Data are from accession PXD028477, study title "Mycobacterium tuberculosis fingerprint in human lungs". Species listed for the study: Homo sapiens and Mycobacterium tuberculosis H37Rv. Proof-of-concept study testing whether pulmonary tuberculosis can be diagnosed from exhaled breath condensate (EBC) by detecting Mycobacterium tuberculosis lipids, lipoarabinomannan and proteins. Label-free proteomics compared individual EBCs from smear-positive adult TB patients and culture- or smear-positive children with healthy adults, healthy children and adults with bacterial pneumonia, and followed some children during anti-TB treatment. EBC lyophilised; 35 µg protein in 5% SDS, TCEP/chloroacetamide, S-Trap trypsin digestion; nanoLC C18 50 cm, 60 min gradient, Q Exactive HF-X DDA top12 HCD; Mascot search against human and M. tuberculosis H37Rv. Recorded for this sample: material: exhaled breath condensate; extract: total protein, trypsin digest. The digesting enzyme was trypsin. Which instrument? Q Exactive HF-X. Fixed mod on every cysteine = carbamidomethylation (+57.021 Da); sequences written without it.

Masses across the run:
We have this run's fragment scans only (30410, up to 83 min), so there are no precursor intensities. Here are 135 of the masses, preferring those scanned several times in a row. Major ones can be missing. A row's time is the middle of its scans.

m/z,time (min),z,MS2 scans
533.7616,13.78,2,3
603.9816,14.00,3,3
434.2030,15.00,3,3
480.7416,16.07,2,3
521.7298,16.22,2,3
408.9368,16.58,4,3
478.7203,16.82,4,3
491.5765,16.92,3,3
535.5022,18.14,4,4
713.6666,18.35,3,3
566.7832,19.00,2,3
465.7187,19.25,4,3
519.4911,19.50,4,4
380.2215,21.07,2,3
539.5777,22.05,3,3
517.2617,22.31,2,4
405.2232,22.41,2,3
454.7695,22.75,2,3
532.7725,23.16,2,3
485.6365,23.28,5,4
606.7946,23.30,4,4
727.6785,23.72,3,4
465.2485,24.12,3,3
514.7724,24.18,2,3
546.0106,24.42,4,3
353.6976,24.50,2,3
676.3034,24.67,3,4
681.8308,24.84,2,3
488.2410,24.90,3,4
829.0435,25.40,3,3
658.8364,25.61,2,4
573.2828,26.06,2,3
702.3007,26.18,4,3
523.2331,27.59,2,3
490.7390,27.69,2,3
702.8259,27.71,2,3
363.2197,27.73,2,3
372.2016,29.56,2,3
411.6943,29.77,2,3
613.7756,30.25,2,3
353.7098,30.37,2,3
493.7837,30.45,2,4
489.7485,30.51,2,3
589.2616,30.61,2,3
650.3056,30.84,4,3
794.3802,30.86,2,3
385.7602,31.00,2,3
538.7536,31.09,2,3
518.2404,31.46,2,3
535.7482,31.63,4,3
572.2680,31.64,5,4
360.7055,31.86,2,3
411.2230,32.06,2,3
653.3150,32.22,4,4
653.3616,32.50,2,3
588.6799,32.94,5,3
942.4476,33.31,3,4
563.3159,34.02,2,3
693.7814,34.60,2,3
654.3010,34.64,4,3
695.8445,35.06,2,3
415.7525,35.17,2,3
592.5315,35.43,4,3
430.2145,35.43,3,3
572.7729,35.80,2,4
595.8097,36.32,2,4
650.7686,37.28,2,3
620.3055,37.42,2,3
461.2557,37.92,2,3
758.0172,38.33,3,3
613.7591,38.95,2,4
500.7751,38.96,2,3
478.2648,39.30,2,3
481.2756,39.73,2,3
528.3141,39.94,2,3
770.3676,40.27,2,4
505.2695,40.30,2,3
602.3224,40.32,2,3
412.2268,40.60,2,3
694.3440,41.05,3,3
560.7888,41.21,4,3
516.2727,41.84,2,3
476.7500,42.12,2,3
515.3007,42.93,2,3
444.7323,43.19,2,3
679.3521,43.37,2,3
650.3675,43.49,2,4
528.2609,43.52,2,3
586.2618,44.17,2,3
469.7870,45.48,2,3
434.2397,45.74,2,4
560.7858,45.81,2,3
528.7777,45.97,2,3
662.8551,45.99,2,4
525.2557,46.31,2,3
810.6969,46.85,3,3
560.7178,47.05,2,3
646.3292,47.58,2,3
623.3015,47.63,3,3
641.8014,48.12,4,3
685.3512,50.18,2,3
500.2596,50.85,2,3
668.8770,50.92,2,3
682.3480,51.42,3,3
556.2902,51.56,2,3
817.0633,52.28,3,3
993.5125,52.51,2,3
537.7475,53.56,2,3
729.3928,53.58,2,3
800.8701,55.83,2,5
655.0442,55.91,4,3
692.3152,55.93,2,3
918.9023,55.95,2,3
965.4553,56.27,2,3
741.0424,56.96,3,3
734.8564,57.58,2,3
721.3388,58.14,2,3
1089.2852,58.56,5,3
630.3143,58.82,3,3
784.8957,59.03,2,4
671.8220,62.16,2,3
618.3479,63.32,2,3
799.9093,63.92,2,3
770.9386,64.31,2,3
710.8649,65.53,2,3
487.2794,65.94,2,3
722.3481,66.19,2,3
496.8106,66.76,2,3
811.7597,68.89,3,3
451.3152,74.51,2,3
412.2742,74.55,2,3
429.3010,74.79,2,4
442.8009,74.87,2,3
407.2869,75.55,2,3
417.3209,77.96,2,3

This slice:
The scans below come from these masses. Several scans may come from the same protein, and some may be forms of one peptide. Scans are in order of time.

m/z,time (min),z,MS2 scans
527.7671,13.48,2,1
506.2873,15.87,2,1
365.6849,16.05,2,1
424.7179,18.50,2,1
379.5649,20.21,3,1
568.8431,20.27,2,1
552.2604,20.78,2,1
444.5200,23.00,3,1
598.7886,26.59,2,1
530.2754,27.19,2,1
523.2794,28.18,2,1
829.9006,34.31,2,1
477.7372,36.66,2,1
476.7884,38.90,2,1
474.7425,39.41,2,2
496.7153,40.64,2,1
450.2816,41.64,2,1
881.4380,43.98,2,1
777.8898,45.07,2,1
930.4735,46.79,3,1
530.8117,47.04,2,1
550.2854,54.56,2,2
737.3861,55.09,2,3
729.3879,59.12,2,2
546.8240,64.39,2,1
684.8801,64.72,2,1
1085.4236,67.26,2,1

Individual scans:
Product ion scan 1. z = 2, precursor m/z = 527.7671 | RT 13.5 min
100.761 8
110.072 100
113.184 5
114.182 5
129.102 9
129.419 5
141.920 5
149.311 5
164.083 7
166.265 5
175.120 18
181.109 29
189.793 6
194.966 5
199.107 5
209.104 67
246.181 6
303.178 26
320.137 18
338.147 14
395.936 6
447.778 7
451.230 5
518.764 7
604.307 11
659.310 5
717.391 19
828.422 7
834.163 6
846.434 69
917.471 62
Possible sequences:
#1 HAELTAEQR, 0.99
Source protein: Myo-inositol-1-phosphate synthase (ino1, A0A0U0QZL1)
Assigned peaks:
100.761 8 n/a
110.072 100 immonium H
113.184 5 n/a
114.182 5 n/a
129.102 9 n/a
129.419 5 n/a
141.920 5 n/a
149.311 5 n/a
164.083 7 n/a
166.265 5 n/a
175.120 18 y1+
181.109 29 a2+
189.793 6 n/a
194.966 5 n/a
199.107 5 n/a
209.104 67 b2+
246.181 6 n/a
303.178 26 y2+
320.137 18 b3-H2O+
338.147 14 b3+
395.936 6 n/a
447.778 7 n/a
451.230 5 b4+
518.764 7 parent-H2O++
604.307 11 y5+
659.310 5 n/a
717.391 19 y6+
828.422 7 y7-H2O+
834.163 6 n/a
846.434 69 y7+
917.471 62 y8+

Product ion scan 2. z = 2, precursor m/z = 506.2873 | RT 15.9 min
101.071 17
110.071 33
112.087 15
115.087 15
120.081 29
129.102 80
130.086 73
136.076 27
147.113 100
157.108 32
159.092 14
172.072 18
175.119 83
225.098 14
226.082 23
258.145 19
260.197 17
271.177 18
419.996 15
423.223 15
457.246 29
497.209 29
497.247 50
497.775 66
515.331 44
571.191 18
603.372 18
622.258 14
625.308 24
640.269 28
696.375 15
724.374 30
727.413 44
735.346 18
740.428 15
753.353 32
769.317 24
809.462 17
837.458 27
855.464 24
Possible sequences:
#1 RQPDQVLR, 0.99
Source protein: Probable copper-exporting P-type ATPase V (ctpV, P9WPS3)
Assigned peaks:
101.071 17 immonium Q
110.071 33 n/a
112.087 15 immonium R-NH3
115.087 15 n/a
120.081 29 n/a
129.102 80 n/a
130.086 73 n/a
136.076 27 n/a
147.113 100 n/a
157.108 32 y1-H2O+
159.092 14 n/a
172.072 18 n/a
175.119 83 y1+
225.098 14 n/a
226.082 23 n/a
258.145 19 n/a
260.197 17 n/a
271.177 18 y2-NH3+
419.996 15 n/a
423.223 15 n/a
457.246 29 n/a
497.209 29 n/a
497.247 50 b4+
497.775 66 parent-NH3++
515.331 44 y4+
571.191 18 n/a
603.372 18 n/a
622.258 14 n/a
625.308 24 b5+
640.269 28 n/a
696.375 15 a6+
724.374 30 b6+
727.413 44 y6+
735.346 18 n/a
740.428 15 n/a
753.353 32 n/a
769.317 24 n/a
809.462 17 a7+
837.458 27 b7+
855.464 24 y7+

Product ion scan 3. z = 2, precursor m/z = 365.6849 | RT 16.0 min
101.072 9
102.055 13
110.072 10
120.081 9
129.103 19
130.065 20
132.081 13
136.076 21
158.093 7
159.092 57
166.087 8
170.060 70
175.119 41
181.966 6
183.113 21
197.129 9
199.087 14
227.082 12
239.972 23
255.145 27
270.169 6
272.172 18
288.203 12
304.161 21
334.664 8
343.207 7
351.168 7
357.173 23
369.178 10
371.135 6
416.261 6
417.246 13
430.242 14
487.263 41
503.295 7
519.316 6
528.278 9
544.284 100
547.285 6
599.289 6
Possible sequences:
#1 WGGSAPR, 0.99
Source protein: Myo-inositol-1-phosphate synthase (ino1, A0A0U0QZL1)
Assigned peaks:
101.072 9 n/a
102.055 13 n/a
110.072 10 n/a
120.081 9 n/a
129.103 19 n/a
130.065 20 n/a
132.081 13 n/a
136.076 21 n/a
158.093 7 y1-NH3+
159.092 57 immonium W
166.087 8 n/a
170.060 70 n/a
175.119 41 y1+
181.966 6 n/a
183.113 21 n/a
197.129 9 n/a
199.087 14 n/a
227.082 12 n/a
239.972 23 n/a
255.145 27 y2-NH3+
270.169 6 n/a
272.172 18 y2+
288.203 12 n/a
304.161 21 n/a
334.664 8 n/a
343.207 7 y3+
351.168 7 n/a
357.173 23 parent-NH3++
369.178 10 n/a
371.135 6 n/a
416.261 6 n/a
417.246 13 n/a
430.242 14 y4+
487.263 41 y5+
503.295 7 n/a
519.316 6 n/a
528.278 9 n/a
544.284 100 y6+
547.285 6 n/a
599.289 6 n/a

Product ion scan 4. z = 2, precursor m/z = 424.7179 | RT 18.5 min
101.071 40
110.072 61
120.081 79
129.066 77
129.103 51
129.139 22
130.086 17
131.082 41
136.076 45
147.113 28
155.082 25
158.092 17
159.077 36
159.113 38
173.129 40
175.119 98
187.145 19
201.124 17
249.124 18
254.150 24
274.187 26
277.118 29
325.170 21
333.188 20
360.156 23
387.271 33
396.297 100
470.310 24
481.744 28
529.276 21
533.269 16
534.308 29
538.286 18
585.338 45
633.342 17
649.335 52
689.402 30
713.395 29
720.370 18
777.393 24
Possible sequences:
#1 AGADM[Oxidation]LVR, 0.99
Source protein: dTDP-glucose 4,6-dehydratase (rmlB, P9WN65)
Assigned peaks:
101.071 40 a2+
110.072 61 n/a
120.081 79 n/a
129.066 77 b2+
129.103 51 n/a
129.139 22 n/a
130.086 17 n/a
131.082 41 n/a
136.076 45 n/a
147.113 28 n/a
155.082 25 n/a
158.092 17 y1-NH3+
159.077 36 n/a
159.113 38 n/a
173.129 40 n/a
175.119 98 y1+
187.145 19 n/a
201.124 17 n/a
249.124 18 n/a
254.150 24 n/a
274.187 26 y2+
277.118 29 n/a
325.170 21 y5++
333.188 20 n/a
360.156 23 n/a
387.271 33 y3+
396.297 100 n/a
470.310 24 y4-CH4SO+
481.744 28 n/a
529.276 21 n/a
533.269 16 n/a
534.308 29 y4+
538.286 18 n/a
585.338 45 y5-CH4SO+
633.342 17 n/a
649.335 52 y5+
689.402 30 n/a
713.395 29 y7-CH4SO+
720.370 18 y6+
777.393 24 y7+

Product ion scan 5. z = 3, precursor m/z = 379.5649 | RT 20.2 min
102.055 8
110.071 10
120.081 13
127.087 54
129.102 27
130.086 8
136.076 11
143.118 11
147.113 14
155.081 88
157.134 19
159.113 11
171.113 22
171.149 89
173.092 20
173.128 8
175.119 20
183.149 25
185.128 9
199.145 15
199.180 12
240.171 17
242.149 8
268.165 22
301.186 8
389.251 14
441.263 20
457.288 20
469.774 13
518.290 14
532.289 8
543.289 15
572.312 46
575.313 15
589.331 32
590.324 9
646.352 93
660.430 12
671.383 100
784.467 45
Possible sequences:
#1 VVGPIVDRPGK, 0.99
Source protein: Phosphoserine phosphatase SerB2 (serB2, O53289)
Assigned peaks:
102.055 8 n/a
110.071 10 n/a
120.081 13 n/a
127.087 54 n/a
129.102 27 y1-H2O+
130.086 8 y1-NH3+
136.076 11 n/a
143.118 11 n/a
147.113 14 y1+
155.081 88 n/a
157.134 19 n/a
159.113 11 n/a
171.113 22 n/a
171.149 89 a2+
173.092 20 n/a
173.128 8 n/a
175.119 20 n/a
183.149 25 n/a
185.128 9 n/a
199.145 15 b2+
199.180 12 n/a
240.171 17 n/a
242.149 8 n/a
268.165 22 GPI internal
301.186 8 y3+
389.251 14 n/a
441.263 20 y8++
457.288 20 y4+
469.774 13 y9++
518.290 14 n/a
532.289 8 n/a
543.289 15 n/a
572.312 46 y5+
575.313 15 n/a
589.331 32 n/a
590.324 9 n/a
646.352 93 n/a
660.430 12 n/a
671.383 100 y6+
784.467 45 y7+

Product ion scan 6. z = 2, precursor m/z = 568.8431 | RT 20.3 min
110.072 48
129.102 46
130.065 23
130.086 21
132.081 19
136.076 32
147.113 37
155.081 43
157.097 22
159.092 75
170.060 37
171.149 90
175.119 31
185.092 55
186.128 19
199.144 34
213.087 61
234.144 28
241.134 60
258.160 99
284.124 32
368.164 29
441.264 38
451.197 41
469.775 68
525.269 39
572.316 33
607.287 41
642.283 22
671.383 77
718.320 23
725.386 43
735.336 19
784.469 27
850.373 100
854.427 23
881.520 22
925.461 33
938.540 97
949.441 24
The same neutral mass as scan 5, in a different charge state and at about the same time. Shared peaks include that scan's b2+, y1+, y5+, y6+, y7+, y8++ and y9++.
Possible sequences:
#1 VVGPIVDRPGK, 0.99
Source protein: Phosphoserine phosphatase SerB2 (serB2, O53289)
Assigned peaks:
110.072 48 n/a
129.102 46 y1-H2O+
130.065 23 n/a
130.086 21 y1-NH3+
132.081 19 n/a
136.076 32 n/a
147.113 37 y1+
155.081 43 n/a
157.097 22 n/a
159.092 75 n/a
170.060 37 n/a
171.149 90 a2+
175.119 31 n/a
185.092 55 n/a
186.128 19 n/a
199.144 34 b2+
213.087 61 n/a
234.144 28 n/a
241.134 60 n/a
258.160 99 n/a
284.124 32 n/a
368.164 29 n/a
441.264 38 y8++
451.197 41 n/a
469.775 68 y9++
525.269 39 n/a
572.316 33 y5+
607.287 41 n/a
642.283 22 n/a
671.383 77 y6+
718.320 23 n/a
725.386 43 n/a
735.336 19 n/a
784.469 27 y7+
850.373 100 n/a
854.427 23 n/a
881.520 22 y8+
925.461 33 n/a
938.540 97 y9+
949.441 24 n/a
Likely also present: WVDQGVGCSK, 2+, precursor 568.26. Ions: y2+ 234.144, y4+ 451.197, y6+ 607.287, y8+ 850.373, y9+ 949.441

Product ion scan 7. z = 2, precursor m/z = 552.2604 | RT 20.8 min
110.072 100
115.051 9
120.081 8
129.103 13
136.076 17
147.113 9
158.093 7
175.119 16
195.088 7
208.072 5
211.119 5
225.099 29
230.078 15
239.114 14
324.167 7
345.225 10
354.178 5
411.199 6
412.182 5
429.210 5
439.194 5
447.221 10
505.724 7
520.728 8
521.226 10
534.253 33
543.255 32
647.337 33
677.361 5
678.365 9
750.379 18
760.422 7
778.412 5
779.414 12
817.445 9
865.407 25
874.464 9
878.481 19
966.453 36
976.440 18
Possible sequences:
#1 HTDFEEGLR, 0.99
Source protein: dTDP-glucose 4,6-dehydratase (rmlB, P9WN65)
Assigned peaks:
110.072 100 immonium H
115.051 9 n/a
120.081 8 immonium F
129.103 13 n/a
136.076 17 n/a
147.113 9 n/a
158.093 7 y1-NH3+
175.119 16 y1+
195.088 7 n/a
208.072 5 n/a
211.119 5 a2+
225.099 29 n/a
230.078 15 n/a
239.114 14 b2+
324.167 7 n/a
345.225 10 y3+
354.178 5 n/a
411.199 6 n/a
412.182 5 n/a
429.210 5 n/a
439.194 5 n/a
447.221 10 n/a
505.724 7 n/a
520.728 8 n/a
521.226 10 n/a
534.253 33 n/a
543.255 32 parent-H2O++
647.337 33 n/a
677.361 5 n/a
678.365 9 n/a
750.379 18 y6+
760.422 7 n/a
778.412 5 n/a
779.414 12 n/a
817.445 9 n/a
865.407 25 y7+
874.464 9 n/a
878.481 19 n/a
966.453 36 y8+
976.440 18 n/a

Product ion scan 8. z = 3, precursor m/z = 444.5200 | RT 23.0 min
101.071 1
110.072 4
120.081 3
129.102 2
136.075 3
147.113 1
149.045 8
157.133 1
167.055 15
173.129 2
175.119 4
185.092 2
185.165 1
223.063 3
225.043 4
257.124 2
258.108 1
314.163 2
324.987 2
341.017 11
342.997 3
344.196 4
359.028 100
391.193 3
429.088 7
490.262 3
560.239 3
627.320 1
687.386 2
Possible sequences:
#1 DPDDFDHVTDR, 0.90
Source protein: dTDP-glucose 4,6-dehydratase (rmlB, P9WN65)
Assigned peaks:
101.071 1 n/a
110.072 4 immonium H
120.081 3 immonium F
129.102 2 n/a
136.075 3 n/a
147.113 1 n/a
149.045 8 n/a
157.133 1 n/a
167.055 15 n/a
173.129 2 n/a
175.119 4 y1+
185.092 2 a2+
185.165 1 n/a
223.063 3 n/a
225.043 4 n/a
257.124 2 n/a
258.108 1 n/a
314.163 2 y5++
324.987 2 n/a
341.017 11 n/a
342.997 3 n/a
344.196 4 n/a
359.028 100 n/a
391.193 3 y3+
429.088 7 n/a
490.262 3 y4+
560.239 3 y9++
627.320 1 y5+
687.386 2 n/a

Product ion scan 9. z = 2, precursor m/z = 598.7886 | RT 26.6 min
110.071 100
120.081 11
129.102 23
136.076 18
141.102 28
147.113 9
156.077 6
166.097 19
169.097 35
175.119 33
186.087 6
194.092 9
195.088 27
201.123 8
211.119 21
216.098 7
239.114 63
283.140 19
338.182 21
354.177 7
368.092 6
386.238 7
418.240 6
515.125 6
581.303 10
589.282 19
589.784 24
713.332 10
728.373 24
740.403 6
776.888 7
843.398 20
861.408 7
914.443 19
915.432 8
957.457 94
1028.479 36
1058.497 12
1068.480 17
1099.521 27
Possible sequences:
#1 PANADFYAATR, 0.99
Source protein: ESX-1 secretion system protein EccCa1 (eccCa1, P9WNB3)
Assigned peaks:
110.071 100 n/a
120.081 11 immonium F
129.102 23 n/a
136.076 18 immonium Y
141.102 28 a2+
147.113 9 n/a
156.077 6 n/a
166.097 19 n/a
169.097 35 b2+
175.119 33 y1+
186.087 6 n/a
194.092 9 n/a
195.088 27 n/a
201.123 8 n/a
211.119 21 n/a
216.098 7 n/a
239.114 63 n/a
283.140 19 b3+
338.182 21 n/a
354.177 7 b4+
368.092 6 n/a
386.238 7 n/a
418.240 6 y4+
515.125 6 n/a
581.303 10 y5+
589.282 19 n/a
589.784 24 parent-H2O++
713.332 10 n/a
728.373 24 y6+
740.403 6 n/a
776.888 7 n/a
843.398 20 y7+
861.408 7 n/a
914.443 19 y8+
915.432 8 n/a
957.457 94 n/a
1028.479 36 y9+
1058.497 12 n/a
1068.480 17 n/a
1099.521 27 y10+

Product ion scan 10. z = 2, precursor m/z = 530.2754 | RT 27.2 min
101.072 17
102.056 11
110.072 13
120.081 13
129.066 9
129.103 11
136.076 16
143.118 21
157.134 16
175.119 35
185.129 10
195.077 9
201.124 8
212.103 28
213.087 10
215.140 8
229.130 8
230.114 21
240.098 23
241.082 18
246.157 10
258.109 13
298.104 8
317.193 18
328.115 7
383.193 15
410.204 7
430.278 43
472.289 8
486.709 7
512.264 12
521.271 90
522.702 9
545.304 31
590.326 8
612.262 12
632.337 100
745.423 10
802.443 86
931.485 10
Possible sequences:
#1 QEGLSDLAAR, 0.99
Source protein: ESX-1 secretion system protein EccCa1 (eccCa1, P9WNB3)
Assigned peaks:
101.072 17 a1+
102.056 11 immonium E
110.072 13 n/a
120.081 13 n/a
129.066 9 n/a
129.103 11 n/a
136.076 16 n/a
143.118 21 n/a
157.134 16 LA-CO internal
175.119 35 y1+
185.129 10 LA internal
195.077 9 n/a
201.124 8 LS internal
212.103 28 n/a
213.087 10 n/a
215.140 8 n/a
229.130 8 y2-NH3+
230.114 21 a2+
240.098 23 b2-H2O+
241.082 18 b2-NH3+
246.157 10 y2+
258.109 13 b2+
298.104 8 b3-NH3+
317.193 18 y3+
328.115 7 n/a
383.193 15 n/a
410.204 7 b4-H2O+
430.278 43 y4+
472.289 8 n/a
486.709 7 n/a
512.264 12 n/a
521.271 90 parent-H2O++
522.702 9 n/a
545.304 31 y5+
590.326 8 n/a
612.262 12 b6-H2O+
632.337 100 y6+
745.423 10 y7+
802.443 86 y8+
931.485 10 y9+

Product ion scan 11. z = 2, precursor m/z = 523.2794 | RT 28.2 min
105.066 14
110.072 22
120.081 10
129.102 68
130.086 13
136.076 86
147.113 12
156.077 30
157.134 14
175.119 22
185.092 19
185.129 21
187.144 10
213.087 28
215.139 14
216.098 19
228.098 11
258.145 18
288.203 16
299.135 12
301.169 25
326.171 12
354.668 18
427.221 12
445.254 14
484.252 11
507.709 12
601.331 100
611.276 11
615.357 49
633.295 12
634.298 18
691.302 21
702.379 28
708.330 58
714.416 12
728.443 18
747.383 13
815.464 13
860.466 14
Possible sequences:
#1 ETLTPSELR, 0.95
Source protein: Protein S100-A14 (S100A14, Q9HCY8, Homo sapiens)
Assigned peaks:
105.066 14 n/a
110.072 22 n/a
120.081 10 n/a
129.102 68 n/a
130.086 13 n/a
136.076 86 n/a
147.113 12 n/a
156.077 30 n/a
157.134 14 n/a
175.119 22 y1+
185.092 19 n/a
185.129 21 n/a
187.144 10 n/a
213.087 28 b2-H2O+
215.139 14 n/a
216.098 19 n/a
228.098 11 n/a
258.145 18 n/a
288.203 16 y2+
299.135 12 n/a
301.169 25 y5++
326.171 12 b3-H2O+
354.668 18 n/a
427.221 12 b4-H2O+
445.254 14 n/a
484.252 11 n/a
507.709 12 n/a
601.331 100 y5+
611.276 11 n/a
615.357 49 n/a
633.295 12 n/a
634.298 18 n/a
691.302 21 n/a
702.379 28 y6+
708.330 58 n/a
714.416 12 n/a
728.443 18 n/a
747.383 13 n/a
815.464 13 y7+
860.466 14 n/a

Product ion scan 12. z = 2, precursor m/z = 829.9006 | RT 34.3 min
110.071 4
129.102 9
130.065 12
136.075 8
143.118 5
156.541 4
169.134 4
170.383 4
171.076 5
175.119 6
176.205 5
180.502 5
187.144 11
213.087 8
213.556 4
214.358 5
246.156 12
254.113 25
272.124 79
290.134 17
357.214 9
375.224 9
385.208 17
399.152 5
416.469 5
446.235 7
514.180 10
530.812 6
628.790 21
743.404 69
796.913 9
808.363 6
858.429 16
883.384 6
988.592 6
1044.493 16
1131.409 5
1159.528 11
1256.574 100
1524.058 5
Possible sequences:
#1 TSTIPDADDPSIAEAR, 0.99
Source protein: Uncharacterized protein Rv2658c (Rv2658c, P9WL47)
Assigned peaks:
110.071 4 n/a
129.102 9 n/a
130.065 12 n/a
136.075 8 n/a
143.118 5 n/a
156.541 4 n/a
169.134 4 n/a
170.383 4 n/a
171.076 5 b2-H2O+
175.119 6 y1+
176.205 5 n/a
180.502 5 n/a
187.144 11 n/a
213.087 8 PD internal
213.556 4 n/a
214.358 5 n/a
246.156 12 y2+
254.113 25 n/a
272.124 79 b3-H2O+
290.134 17 b3+
357.214 9 n/a
375.224 9 n/a
385.208 17 b4-H2O+
399.152 5 PDAD internal
416.469 5 n/a
446.235 7 y4+
514.180 10 PDADD internal
530.812 6 n/a
628.790 21 y12++
743.404 69 y7+
796.913 9 n/a
808.363 6 n/a
858.429 16 y8+
883.384 6 n/a
988.592 6 n/a
1044.493 16 y10+
1131.409 5 n/a
1159.528 11 y11+
1256.574 100 y12+
1524.058 5 n/a

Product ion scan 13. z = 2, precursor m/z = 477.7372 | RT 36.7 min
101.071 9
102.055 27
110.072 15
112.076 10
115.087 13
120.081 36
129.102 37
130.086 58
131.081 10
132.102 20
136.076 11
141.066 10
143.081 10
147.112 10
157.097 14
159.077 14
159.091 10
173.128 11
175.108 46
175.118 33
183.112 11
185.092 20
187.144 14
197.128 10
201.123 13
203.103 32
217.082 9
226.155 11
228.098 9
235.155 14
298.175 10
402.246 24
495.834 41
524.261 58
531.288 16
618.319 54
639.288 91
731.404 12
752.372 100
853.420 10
Possible sequences:
#1 TTIDWYR, 0.99
Source protein: dTDP-glucose 4,6-dehydratase (rmlB, P9WN65) (or a close relative)
Assigned peaks:
101.071 9 n/a
102.055 27 n/a
110.072 15 n/a
112.076 10 n/a
115.087 13 n/a
120.081 36 n/a
129.102 37 n/a
130.086 58 n/a
131.081 10 n/a
132.102 20 n/a
136.076 11 immonium Y
141.066 10 n/a
143.081 10 n/a
147.112 10 n/a
157.097 14 n/a
159.077 14 n/a
159.091 10 immonium W
173.128 11 n/a
175.108 46 a2+
175.118 33 y1+
183.112 11 n/a
185.092 20 b2-H2O+
187.144 14 n/a
197.128 10 n/a
201.123 13 n/a
203.103 32 b2+
217.082 9 n/a
226.155 11 n/a
228.098 9 n/a
235.155 14 n/a
298.175 10 b3-H2O+
402.246 24 n/a
495.834 41 n/a
524.261 58 y3+
531.288 16 n/a
618.319 54 n/a
639.288 91 y4+
731.404 12 n/a
752.372 100 y5+
853.420 10 y6+

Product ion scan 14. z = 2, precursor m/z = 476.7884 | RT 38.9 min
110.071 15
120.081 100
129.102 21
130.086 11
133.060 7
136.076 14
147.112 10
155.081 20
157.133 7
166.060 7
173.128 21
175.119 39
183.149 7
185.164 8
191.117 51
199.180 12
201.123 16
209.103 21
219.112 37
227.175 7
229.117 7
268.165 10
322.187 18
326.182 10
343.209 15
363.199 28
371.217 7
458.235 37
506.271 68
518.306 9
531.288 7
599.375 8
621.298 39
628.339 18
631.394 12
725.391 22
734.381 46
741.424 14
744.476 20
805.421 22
Possible sequences:
#1 AHLLPVFR, 0.80
#2 LLPGLPADR picked at isotope +1, 0.10
The fragments do not clearly separate these candidates.
Source protein: Putative diacyglycerol O-acyltransferase Rv3087 (Rv3087, P9WKB1), if the peptide is right
Assigned peaks for the leading candidate:
110.071 15 immonium H
120.081 100 immonium F
129.102 21 n/a
130.086 11 n/a
133.060 7 n/a
136.076 14 n/a
147.112 10 n/a
155.081 20 n/a
157.133 7 n/a
166.060 7 n/a
173.128 21 n/a
175.119 39 y1+
183.149 7 n/a
185.164 8 n/a
191.117 51 n/a
199.180 12 n/a
201.123 16 n/a
209.103 21 b2+
219.112 37 n/a
227.175 7 n/a
229.117 7 n/a
268.165 10 n/a
322.187 18 b3+
326.182 10 n/a
343.209 15 n/a
363.199 28 n/a
371.217 7 n/a
458.235 37 n/a
506.271 68 n/a
518.306 9 y4+
531.288 7 n/a
599.375 8 n/a
621.298 39 n/a
628.339 18 n/a
631.394 12 b6+
725.391 22 n/a
734.381 46 n/a
741.424 14 n/a
744.476 20 y6+
805.421 22 n/a

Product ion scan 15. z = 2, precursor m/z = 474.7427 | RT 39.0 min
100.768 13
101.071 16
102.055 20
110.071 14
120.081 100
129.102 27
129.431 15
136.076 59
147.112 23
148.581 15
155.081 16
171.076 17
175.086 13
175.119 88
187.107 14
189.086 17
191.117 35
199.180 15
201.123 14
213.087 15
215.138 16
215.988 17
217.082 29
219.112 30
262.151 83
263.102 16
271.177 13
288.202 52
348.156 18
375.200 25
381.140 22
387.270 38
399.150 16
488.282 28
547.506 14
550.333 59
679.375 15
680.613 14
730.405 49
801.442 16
Possible sequences:
#1 [Gln->pyro-Glu]-QASEYVIR, 0.99
Source protein: Peptidoglycan endopeptidase RipA (ripA, O53168)
Assigned peaks:
100.768 13 n/a
101.071 16 immonium Q
102.055 20 immonium E
110.071 14 n/a
120.081 100 n/a
129.102 27 n/a
129.431 15 n/a
136.076 59 immonium Y
147.112 23 n/a
148.581 15 n/a
155.081 16 a2+
171.076 17 n/a
175.086 13 n/a
175.119 88 y1+
187.107 14 n/a
189.086 17 n/a
191.117 35 n/a
199.180 15 n/a
201.123 14 n/a
213.087 15 n/a
215.138 16 n/a
215.988 17 n/a
217.082 29 n/a
219.112 30 n/a
262.151 83 n/a
263.102 16 n/a
271.177 13 y2-NH3+
288.202 52 y2+
348.156 18 n/a
375.200 25 n/a
381.140 22 b4-H2O+
387.270 38 y3+
399.150 16 b4+
488.282 28 n/a
547.506 14 n/a
550.333 59 y4+
679.375 15 y5+
680.613 14 n/a
730.405 49 n/a
801.442 16 n/a

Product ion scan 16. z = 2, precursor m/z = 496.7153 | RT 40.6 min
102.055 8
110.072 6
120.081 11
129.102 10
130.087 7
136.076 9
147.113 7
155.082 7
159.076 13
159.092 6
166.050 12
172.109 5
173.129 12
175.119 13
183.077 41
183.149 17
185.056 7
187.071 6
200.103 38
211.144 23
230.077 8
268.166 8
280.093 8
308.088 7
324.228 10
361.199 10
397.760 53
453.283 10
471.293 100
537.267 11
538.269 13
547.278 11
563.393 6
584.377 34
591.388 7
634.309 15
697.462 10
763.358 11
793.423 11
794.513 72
Possible sequences:
#1 DNESWWR, 0.85
Source protein: dTDP-glucose 4,6-dehydratase (rmlB, P9WN65)
Assigned peaks:
102.055 8 immonium E
110.072 6 n/a
120.081 11 n/a
129.102 10 n/a
130.087 7 n/a
136.076 9 n/a
147.113 7 n/a
155.082 7 n/a
159.076 13 n/a
159.092 6 immonium W
166.050 12 n/a
172.109 5 n/a
173.129 12 n/a
175.119 13 y1+
183.077 41 n/a
183.149 17 n/a
185.056 7 n/a
187.071 6 n/a
200.103 38 n/a
211.144 23 n/a
230.077 8 b2+
268.166 8 n/a
280.093 8 n/a
308.088 7 n/a
324.228 10 n/a
361.199 10 y2+
397.760 53 n/a
453.283 10 n/a
471.293 100 n/a
537.267 11 n/a
538.269 13 n/a
547.278 11 y3+
563.393 6 n/a
584.377 34 n/a
591.388 7 n/a
634.309 15 y4+
697.462 10 n/a
763.358 11 y5+
793.423 11 n/a
794.513 72 n/a

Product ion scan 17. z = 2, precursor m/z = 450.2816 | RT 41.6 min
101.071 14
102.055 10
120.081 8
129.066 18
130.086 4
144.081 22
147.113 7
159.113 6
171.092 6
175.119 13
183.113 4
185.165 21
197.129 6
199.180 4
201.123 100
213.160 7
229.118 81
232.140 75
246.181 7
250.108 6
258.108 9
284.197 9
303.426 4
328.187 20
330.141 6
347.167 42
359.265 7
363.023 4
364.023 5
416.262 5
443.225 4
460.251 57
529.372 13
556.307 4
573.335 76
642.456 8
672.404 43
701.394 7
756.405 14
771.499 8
Possible sequences:
#1 GAELGILVK, 0.90
Source protein: Probable copper-exporting P-type ATPase V (ctpV, P9WPS3)
Assigned peaks:
101.071 14 a2+
102.055 10 immonium E
120.081 8 n/a
129.066 18 b2+
130.086 4 y1-NH3+
144.081 22 n/a
147.113 7 y1+
159.113 6 n/a
171.092 6 n/a
175.119 13 n/a
183.113 4 n/a
185.165 21 n/a
197.129 6 n/a
199.180 4 n/a
201.123 100 n/a
213.160 7 n/a
229.118 81 n/a
232.140 75 n/a
246.181 7 y2+
250.108 6 n/a
258.108 9 b3+
284.197 9 n/a
303.426 4 n/a
328.187 20 n/a
330.141 6 n/a
347.167 42 n/a
359.265 7 y3+
363.023 4 n/a
364.023 5 n/a
416.262 5 n/a
443.225 4 n/a
460.251 57 n/a
529.372 13 y5+
556.307 4 n/a
573.335 76 n/a
642.456 8 y6+
672.404 43 n/a
701.394 7 n/a
756.405 14 n/a
771.499 8 y7+
Likely also present: DLVIIDGR, 2+, precursor 450.76. Ions: y1+ 175.119, b2+ 229.118, y2+ 232.140, b3+ 328.187, y3+ 347.167, y4+ 460.251, y5+ 573.335, y6+ 672.404

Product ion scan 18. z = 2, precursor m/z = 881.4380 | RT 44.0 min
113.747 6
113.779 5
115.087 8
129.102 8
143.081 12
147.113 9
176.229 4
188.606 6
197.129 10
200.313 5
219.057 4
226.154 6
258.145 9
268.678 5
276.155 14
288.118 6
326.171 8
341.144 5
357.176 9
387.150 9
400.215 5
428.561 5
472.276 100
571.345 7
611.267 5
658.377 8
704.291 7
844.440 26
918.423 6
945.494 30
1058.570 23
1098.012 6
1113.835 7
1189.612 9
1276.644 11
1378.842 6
Possible sequences:
#1 AAVDESMLTGESVPVEK, 0.90
Source protein: Probable copper-exporting P-type ATPase V (ctpV, P9WPS3)
Assigned peaks:
113.747 6 n/a
113.779 5 n/a
115.087 8 a2+
129.102 8 y1-H2O+
143.081 12 b2+
147.113 9 y1+
176.229 4 n/a
188.606 6 n/a
197.129 10 VP internal
200.313 5 n/a
219.057 4 n/a
226.154 6 n/a
258.145 9 y2-H2O+
268.678 5 n/a
276.155 14 y2+
288.118 6 TGE internal
326.171 8 PVE internal
341.144 5 n/a
357.176 9 b4+
387.150 9 n/a
400.215 5 n/a
428.561 5 n/a
472.276 100 y4+
571.345 7 y5+
611.267 5 n/a
658.377 8 y6+
704.291 7 b7+
844.440 26 y8+
918.423 6 b9+
945.494 30 y9+
1058.570 23 y10+
1098.012 6 n/a
1113.835 7 n/a
1189.612 9 y11+
1276.644 11 y12+
1378.842 6 n/a

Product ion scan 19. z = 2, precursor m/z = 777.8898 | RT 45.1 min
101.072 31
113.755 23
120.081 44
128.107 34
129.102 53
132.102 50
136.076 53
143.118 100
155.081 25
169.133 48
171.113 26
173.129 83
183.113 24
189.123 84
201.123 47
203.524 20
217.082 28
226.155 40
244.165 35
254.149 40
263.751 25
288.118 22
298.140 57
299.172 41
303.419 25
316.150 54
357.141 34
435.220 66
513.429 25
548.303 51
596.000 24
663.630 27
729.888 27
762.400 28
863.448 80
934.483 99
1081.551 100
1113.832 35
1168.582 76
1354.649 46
Possible sequences:
#1 VTDASFATDVLSSNK, 0.99
Source protein: Thioredoxin (trxA, P9WG67)
Assigned peaks:
101.072 31 n/a
113.755 23 n/a
120.081 44 immonium F
128.107 34 n/a
129.102 53 y1-H2O+
132.102 50 n/a
136.076 53 n/a
143.118 100 n/a
155.081 25 n/a
169.133 48 n/a
171.113 26 n/a
173.129 83 a2+
183.113 24 b2-H2O+
189.123 84 n/a
201.123 47 b2+
203.524 20 n/a
217.082 28 TD internal
226.155 40 n/a
244.165 35 n/a
254.149 40 n/a
263.751 25 n/a
288.118 22 TDA internal
298.140 57 b3-H2O+
299.172 41 n/a
303.419 25 n/a
316.150 54 b3+
357.141 34 n/a
435.220 66 y4+
513.429 25 n/a
548.303 51 y5+
596.000 24 n/a
663.630 27 n/a
729.888 27 n/a
762.400 28 y7+
863.448 80 y8+
934.483 99 y9+
1081.551 100 y10+
1113.832 35 n/a
1168.582 76 y11+
1354.649 46 y13+

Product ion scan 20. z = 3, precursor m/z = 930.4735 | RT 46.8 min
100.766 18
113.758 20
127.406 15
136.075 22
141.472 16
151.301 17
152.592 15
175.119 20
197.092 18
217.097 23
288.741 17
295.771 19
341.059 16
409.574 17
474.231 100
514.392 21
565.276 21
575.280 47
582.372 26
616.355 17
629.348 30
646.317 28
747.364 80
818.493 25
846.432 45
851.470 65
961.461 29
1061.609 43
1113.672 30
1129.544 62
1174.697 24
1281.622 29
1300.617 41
Possible sequences:
#1 LAQLRPGDPILGEEGGGPADVTATPSDR, 0.99
Source protein: Inositol-1-monophosphatase SuhB (suhB, P9WKI9)
Assigned peaks:
100.766 18 n/a
113.758 20 n/a
127.406 15 n/a
136.075 22 n/a
141.472 16 n/a
151.301 17 n/a
152.592 15 n/a
175.119 20 y1+
197.092 18 n/a
217.097 23 n/a
288.741 17 n/a
295.771 19 n/a
341.059 16 n/a
409.574 17 n/a
474.231 100 y4+
514.392 21 n/a
565.276 21 y11++
575.280 47 y5+
582.372 26 b5+
616.355 17 b12++
629.348 30 n/a
646.317 28 y6+
747.364 80 y7+
818.493 25 n/a
846.432 45 y8+
851.470 65 b8+
961.461 29 y9+
1061.609 43 b10+
1113.672 30 n/a
1129.544 62 y11+
1174.697 24 b11+
1281.622 29 n/a
1300.617 41 y14+

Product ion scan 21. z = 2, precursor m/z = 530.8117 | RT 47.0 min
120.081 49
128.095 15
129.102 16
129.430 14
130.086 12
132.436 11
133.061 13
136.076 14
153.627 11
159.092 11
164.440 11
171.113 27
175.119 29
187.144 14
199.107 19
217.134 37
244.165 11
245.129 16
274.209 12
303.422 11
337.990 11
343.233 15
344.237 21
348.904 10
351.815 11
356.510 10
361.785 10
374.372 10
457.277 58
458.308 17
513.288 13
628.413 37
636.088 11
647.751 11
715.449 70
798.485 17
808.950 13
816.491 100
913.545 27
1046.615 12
Possible sequences:
#1 FPTSGIAVLR, 0.99
Source protein: Uncharacterized protein Rv1276c (Rv1276c, P9WGF9)
Assigned peaks:
120.081 49 immonium F
128.095 15 n/a
129.102 16 n/a
129.430 14 n/a
130.086 12 n/a
132.436 11 n/a
133.061 13 n/a
136.076 14 n/a
153.627 11 n/a
159.092 11 n/a
164.440 11 n/a
171.113 27 GI internal
175.119 29 y1+
187.144 14 n/a
199.107 19 PT internal
217.134 37 a2+
244.165 11 n/a
245.129 16 b2+
274.209 12 n/a
303.422 11 n/a
337.990 11 n/a
343.233 15 n/a
344.237 21 n/a
348.904 10 n/a
351.815 11 n/a
356.510 10 n/a
361.785 10 n/a
374.372 10 n/a
457.277 58 y9++
458.308 17 y4+
513.288 13 n/a
628.413 37 y6+
636.088 11 n/a
647.751 11 n/a
715.449 70 y7+
798.485 17 y8-H2O+
808.950 13 n/a
816.491 100 y8+
913.545 27 y9+
1046.615 12 n/a

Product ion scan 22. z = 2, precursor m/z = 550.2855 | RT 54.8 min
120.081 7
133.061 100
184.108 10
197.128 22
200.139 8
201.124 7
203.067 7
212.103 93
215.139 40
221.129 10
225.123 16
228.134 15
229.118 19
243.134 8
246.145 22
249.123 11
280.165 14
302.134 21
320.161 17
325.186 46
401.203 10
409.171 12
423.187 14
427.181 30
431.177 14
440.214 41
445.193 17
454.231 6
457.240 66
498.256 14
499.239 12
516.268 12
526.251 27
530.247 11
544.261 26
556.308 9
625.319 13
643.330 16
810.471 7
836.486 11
Possible sequences:
#1 ELSDVVPNLN, 0.99
Source protein: Thioredoxin (trxA, P9WG67)
Assigned peaks:
120.081 7 n/a
133.061 100 y1+
184.108 10 PN-CO internal
197.128 22 VP internal
200.139 8 n/a
201.124 7 LS internal
203.067 7 SD internal
212.103 93 PN internal
215.139 40 a2+
221.129 10 n/a
225.123 16 b2-H2O+
228.134 15 y2-H2O+
229.118 19 y2-NH3+
243.134 8 b2+
246.145 22 y2+
249.123 11 n/a
280.165 14 n/a
302.134 21 SDV internal
320.161 17 n/a
325.186 46 PNL internal
401.203 10 SDVV internal
409.171 12 n/a
423.187 14 n/a
427.181 30 b4-H2O+
431.177 14 n/a
440.214 41 y4-NH3+
445.193 17 b4+
454.231 6 n/a
457.240 66 y4+
498.256 14 n/a
499.239 12 n/a
516.268 12 a5+
526.251 27 b5-H2O+
530.247 11 n/a
544.261 26 b5+
556.308 9 y5+
625.319 13 b6-H2O+
643.330 16 b6+
810.471 7 n/a
836.486 11 n/a

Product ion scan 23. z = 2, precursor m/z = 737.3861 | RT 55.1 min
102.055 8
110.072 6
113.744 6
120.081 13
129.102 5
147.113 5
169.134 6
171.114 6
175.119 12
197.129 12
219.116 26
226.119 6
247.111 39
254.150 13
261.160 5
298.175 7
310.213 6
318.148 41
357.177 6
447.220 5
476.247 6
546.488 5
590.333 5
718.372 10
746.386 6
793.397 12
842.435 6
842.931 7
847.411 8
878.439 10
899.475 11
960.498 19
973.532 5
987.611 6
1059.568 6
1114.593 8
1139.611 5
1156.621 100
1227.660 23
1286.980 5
Possible sequences:
#1 M[Oxidation]VAPVLEEIATER, 0.99
Source protein: Thioredoxin (trxA, P9WG67)
Assigned peaks:
102.055 8 immonium E
110.072 6 n/a
113.744 6 n/a
120.081 13 n/a
129.102 5 n/a
147.113 5 n/a
169.134 6 PV-CO internal
171.114 6 VA internal
175.119 12 y1+
197.129 12 PV internal
219.116 26 a2+
226.119 6 n/a
247.111 39 b2+
254.150 13 b3-CH4SO+
261.160 5 n/a
298.175 7 n/a
310.213 6 PVL internal
318.148 41 b3+
357.177 6 n/a
447.220 5 n/a
476.247 6 y4+
546.488 5 n/a
590.333 5 n/a
718.372 10 y6+
746.386 6 n/a
793.397 12 n/a
842.435 6 n/a
842.931 7 n/a
847.411 8 y7+
878.439 10 n/a
899.475 11 n/a
960.498 19 y8+
973.532 5 n/a
987.611 6 n/a
1059.568 6 y9+
1114.593 8 n/a
1139.611 5 n/a
1156.621 100 y10+
1227.660 23 y11+
1286.980 5 n/a

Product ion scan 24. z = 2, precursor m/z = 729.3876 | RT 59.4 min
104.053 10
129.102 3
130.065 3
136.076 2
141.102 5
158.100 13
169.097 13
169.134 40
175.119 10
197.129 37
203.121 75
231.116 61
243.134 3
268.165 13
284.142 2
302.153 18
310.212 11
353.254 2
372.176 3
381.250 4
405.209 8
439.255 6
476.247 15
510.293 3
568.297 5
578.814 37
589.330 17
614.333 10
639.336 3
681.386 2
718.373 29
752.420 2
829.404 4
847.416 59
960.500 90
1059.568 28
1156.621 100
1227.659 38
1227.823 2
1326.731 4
Relative to scan 23, the neutral mass is about 16.00 Da lighter. The peaks in common include scan 23's y1+, y4+, y6+, y7+, y8+, y9+, y10+ and y11+. Moved by the same mass: that scan's b2+ to 231.116, b3+ to 302.153.
Possible sequences:
#1 MVAPVLEEIATER, 0.99
Source protein: Thioredoxin (trxA, P9WG67)
Assigned peaks:
104.053 10 immonium M
129.102 3 n/a
130.065 3 n/a
136.076 2 n/a
141.102 5 AP-CO internal
158.100 13 n/a
169.097 13 AP internal
169.134 40 PV-CO internal
175.119 10 y1+
197.129 37 PV internal
203.121 75 a2+
231.116 61 b2+
243.134 3 LE internal
268.165 13 VAP internal
284.142 2 b3-H2O+
302.153 18 b3+
310.212 11 PVL internal
353.254 2 n/a
372.176 3 LEE internal
381.250 4 APVL internal
405.209 8 y3+
439.255 6 PVLE internal
476.247 15 y4+
510.293 3 n/a
568.297 5 PVLEE internal
578.814 37 y10++
589.330 17 y5+
614.333 10 y11++
639.336 3 n/a
681.386 2 PVLEEI internal
718.373 29 y6+
752.420 2 n/a
829.404 4 y7-H2O+
847.416 59 y7+
960.500 90 y8+
1059.568 28 y9+
1156.621 100 y10+
1227.659 38 y11+
1227.823 2 n/a
1326.731 4 y12+

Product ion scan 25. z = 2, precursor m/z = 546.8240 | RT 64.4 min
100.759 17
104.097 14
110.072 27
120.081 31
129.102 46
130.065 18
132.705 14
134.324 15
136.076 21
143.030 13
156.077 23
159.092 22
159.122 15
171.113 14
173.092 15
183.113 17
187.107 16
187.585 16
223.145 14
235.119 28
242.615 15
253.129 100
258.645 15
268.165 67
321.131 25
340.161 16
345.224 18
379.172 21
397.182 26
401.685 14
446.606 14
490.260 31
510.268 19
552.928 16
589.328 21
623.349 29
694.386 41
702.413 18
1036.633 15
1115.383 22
Possible sequences:
#1 ATLLALLGSPH, 0.99
Source protein: Phosphoribosylformylglycinamidine synthase subunit PurL (purL, P9WHL7)
Assigned peaks:
100.759 17 n/a
104.097 14 n/a
110.072 27 immonium H
120.081 31 n/a
129.102 46 n/a
130.065 18 n/a
132.705 14 n/a
134.324 15 n/a
136.076 21 n/a
143.030 13 n/a
156.077 23 y1+
159.092 22 n/a
159.122 15 n/a
171.113 14 LG internal
173.092 15 b2+
183.113 17 n/a
187.107 16 n/a
187.585 16 n/a
223.145 14 n/a
235.119 28 y2-H2O+
242.615 15 n/a
253.129 100 y2+
258.645 15 n/a
268.165 67 b3-H2O+
321.131 25 n/a
340.161 16 y3+
345.224 18 n/a
379.172 21 y4-H2O+
397.182 26 y4+
401.685 14 n/a
446.606 14 n/a
490.260 31 n/a
510.268 19 y5+
552.928 16 n/a
589.328 21 n/a
623.349 29 y6+
694.386 41 y7+
702.413 18 n/a
1036.633 15 n/a
1115.383 22 n/a

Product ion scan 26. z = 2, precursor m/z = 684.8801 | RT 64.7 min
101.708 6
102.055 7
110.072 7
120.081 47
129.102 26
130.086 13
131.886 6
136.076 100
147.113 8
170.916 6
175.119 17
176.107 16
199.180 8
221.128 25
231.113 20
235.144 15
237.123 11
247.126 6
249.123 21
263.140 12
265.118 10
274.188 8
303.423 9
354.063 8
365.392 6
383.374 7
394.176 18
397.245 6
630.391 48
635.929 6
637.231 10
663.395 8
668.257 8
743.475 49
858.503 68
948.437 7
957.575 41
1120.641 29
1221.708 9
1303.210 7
Possible sequences:
#1 FTYVDLGSVLVR, 0.99
Source protein: Neutral ceramidase (Rv0669c, O06769)
Assigned peaks:
101.708 6 n/a
102.055 7 n/a
110.072 7 n/a
120.081 47 immonium F
129.102 26 n/a
130.086 13 n/a
131.886 6 n/a
136.076 100 immonium Y
147.113 8 n/a
170.916 6 n/a
175.119 17 y1+
176.107 16 n/a
199.180 8 n/a
221.128 25 a2+
231.113 20 b2-H2O+
235.144 15 YV-CO internal
237.123 11 TY-CO internal
247.126 6 n/a
249.123 21 b2+
263.140 12 YV internal
265.118 10 TY internal
274.188 8 y2+
303.423 9 n/a
354.063 8 n/a
365.392 6 n/a
383.374 7 n/a
394.176 18 b3-H2O+
397.245 6 n/a
630.391 48 y6+
635.929 6 n/a
637.231 10 n/a
663.395 8 n/a
668.257 8 n/a
743.475 49 y7+
858.503 68 y8+
948.437 7 n/a
957.575 41 y9+
1120.641 29 y10+
1221.708 9 n/a
1303.210 7 n/a

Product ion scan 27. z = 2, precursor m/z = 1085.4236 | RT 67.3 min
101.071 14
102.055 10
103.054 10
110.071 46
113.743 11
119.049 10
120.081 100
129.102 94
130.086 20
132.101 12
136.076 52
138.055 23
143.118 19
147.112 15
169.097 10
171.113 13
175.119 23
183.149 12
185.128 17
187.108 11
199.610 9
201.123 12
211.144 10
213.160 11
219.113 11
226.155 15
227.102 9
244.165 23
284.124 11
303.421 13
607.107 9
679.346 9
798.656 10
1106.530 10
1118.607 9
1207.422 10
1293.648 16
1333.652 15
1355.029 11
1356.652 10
Possible sequences: unassigned

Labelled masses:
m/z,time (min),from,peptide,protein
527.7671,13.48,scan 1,HAELTAEQR,ino1
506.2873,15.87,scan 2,RQPDQVLR,ctpV
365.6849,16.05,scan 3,WGGSAPR,ino1
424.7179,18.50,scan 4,AGADM[Oxidation]LVR,rmlB
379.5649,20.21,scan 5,VVGPIVDRPGK,serB2
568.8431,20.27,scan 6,VVGPIVDRPGK,serB2
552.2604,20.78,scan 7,HTDFEEGLR,rmlB
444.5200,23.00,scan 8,DPDDFDHVTDR,rmlB
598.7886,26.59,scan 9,PANADFYAATR,eccCa1
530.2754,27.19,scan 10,QEGLSDLAAR,eccCa1
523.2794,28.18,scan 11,ETLTPSELR,S100A14
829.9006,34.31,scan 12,TSTIPDADDPSIAEAR,Rv2658c
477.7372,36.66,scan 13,TTIDWYR,rmlB (or a close relative)
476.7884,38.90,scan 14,AHLLPVFR (uncertain),"Rv3087, if the peptide is right"
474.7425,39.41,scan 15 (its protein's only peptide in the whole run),[Gln->pyro-Glu]-QASEYVIR,ripA (rests on one peptide)
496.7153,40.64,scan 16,DNESWWR,rmlB
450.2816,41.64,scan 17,GAELGILVK,ctpV
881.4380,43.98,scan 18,AAVDESMLTGESVPVEK,ctpV
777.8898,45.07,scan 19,VTDASFATDVLSSNK,trxA
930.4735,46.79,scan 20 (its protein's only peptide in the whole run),LAQLRPGDPILGEEGGGPADVTATPSDR,suhB (rests on one peptide)
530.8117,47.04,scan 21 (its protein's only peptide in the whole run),FPTSGIAVLR,Rv1276c (rests on one peptide)
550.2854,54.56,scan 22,ELSDVVPNLN,trxA
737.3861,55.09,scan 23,M[Oxidation]VAPVLEEIATER,trxA
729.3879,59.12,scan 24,MVAPVLEEIATER,trxA
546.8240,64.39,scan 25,ATLLALLGSPH,purL
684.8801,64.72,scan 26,FTYVDLGSVLVR,Rv0669c
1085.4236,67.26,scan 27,not assigned,-

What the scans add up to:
- Scans 1 and 3: 2 peptides of Myo-inositol-1-phosphate synthase (ino1, A0A0U0QZL1). These scans cover residues 439-445 and 549-557 of its 692 residues.
- Scans 2, 17 and 18: 3 peptides of Probable copper-exporting P-type ATPase V (ctpV, P9WPS3). These scans cover residues 305-321, 435-443 and 481-488 of its 770 residues.
- Scans 4, 7, 8, 13 and 16: 5 peptides of dTDP-glucose 4,6-dehydratase (rmlB, P9WN65). These scans cover residues 152-159, 260-270 and 294-316 of its 331 residues. 1 of the peptides could also come from a close relative.
- Scans 9 and 10: 2 peptides of ESX-1 secretion system protein EccCa1 (eccCa1, P9WNB3). These scans cover residues 150-160 and 296-305 of its 747 residues.
- Scans 19, 22, 23 and 24: 3 peptides of Thioredoxin (trxA, P9WG67). These scans cover residues 12-26, 42-54 and 107-116 of its 116 residues.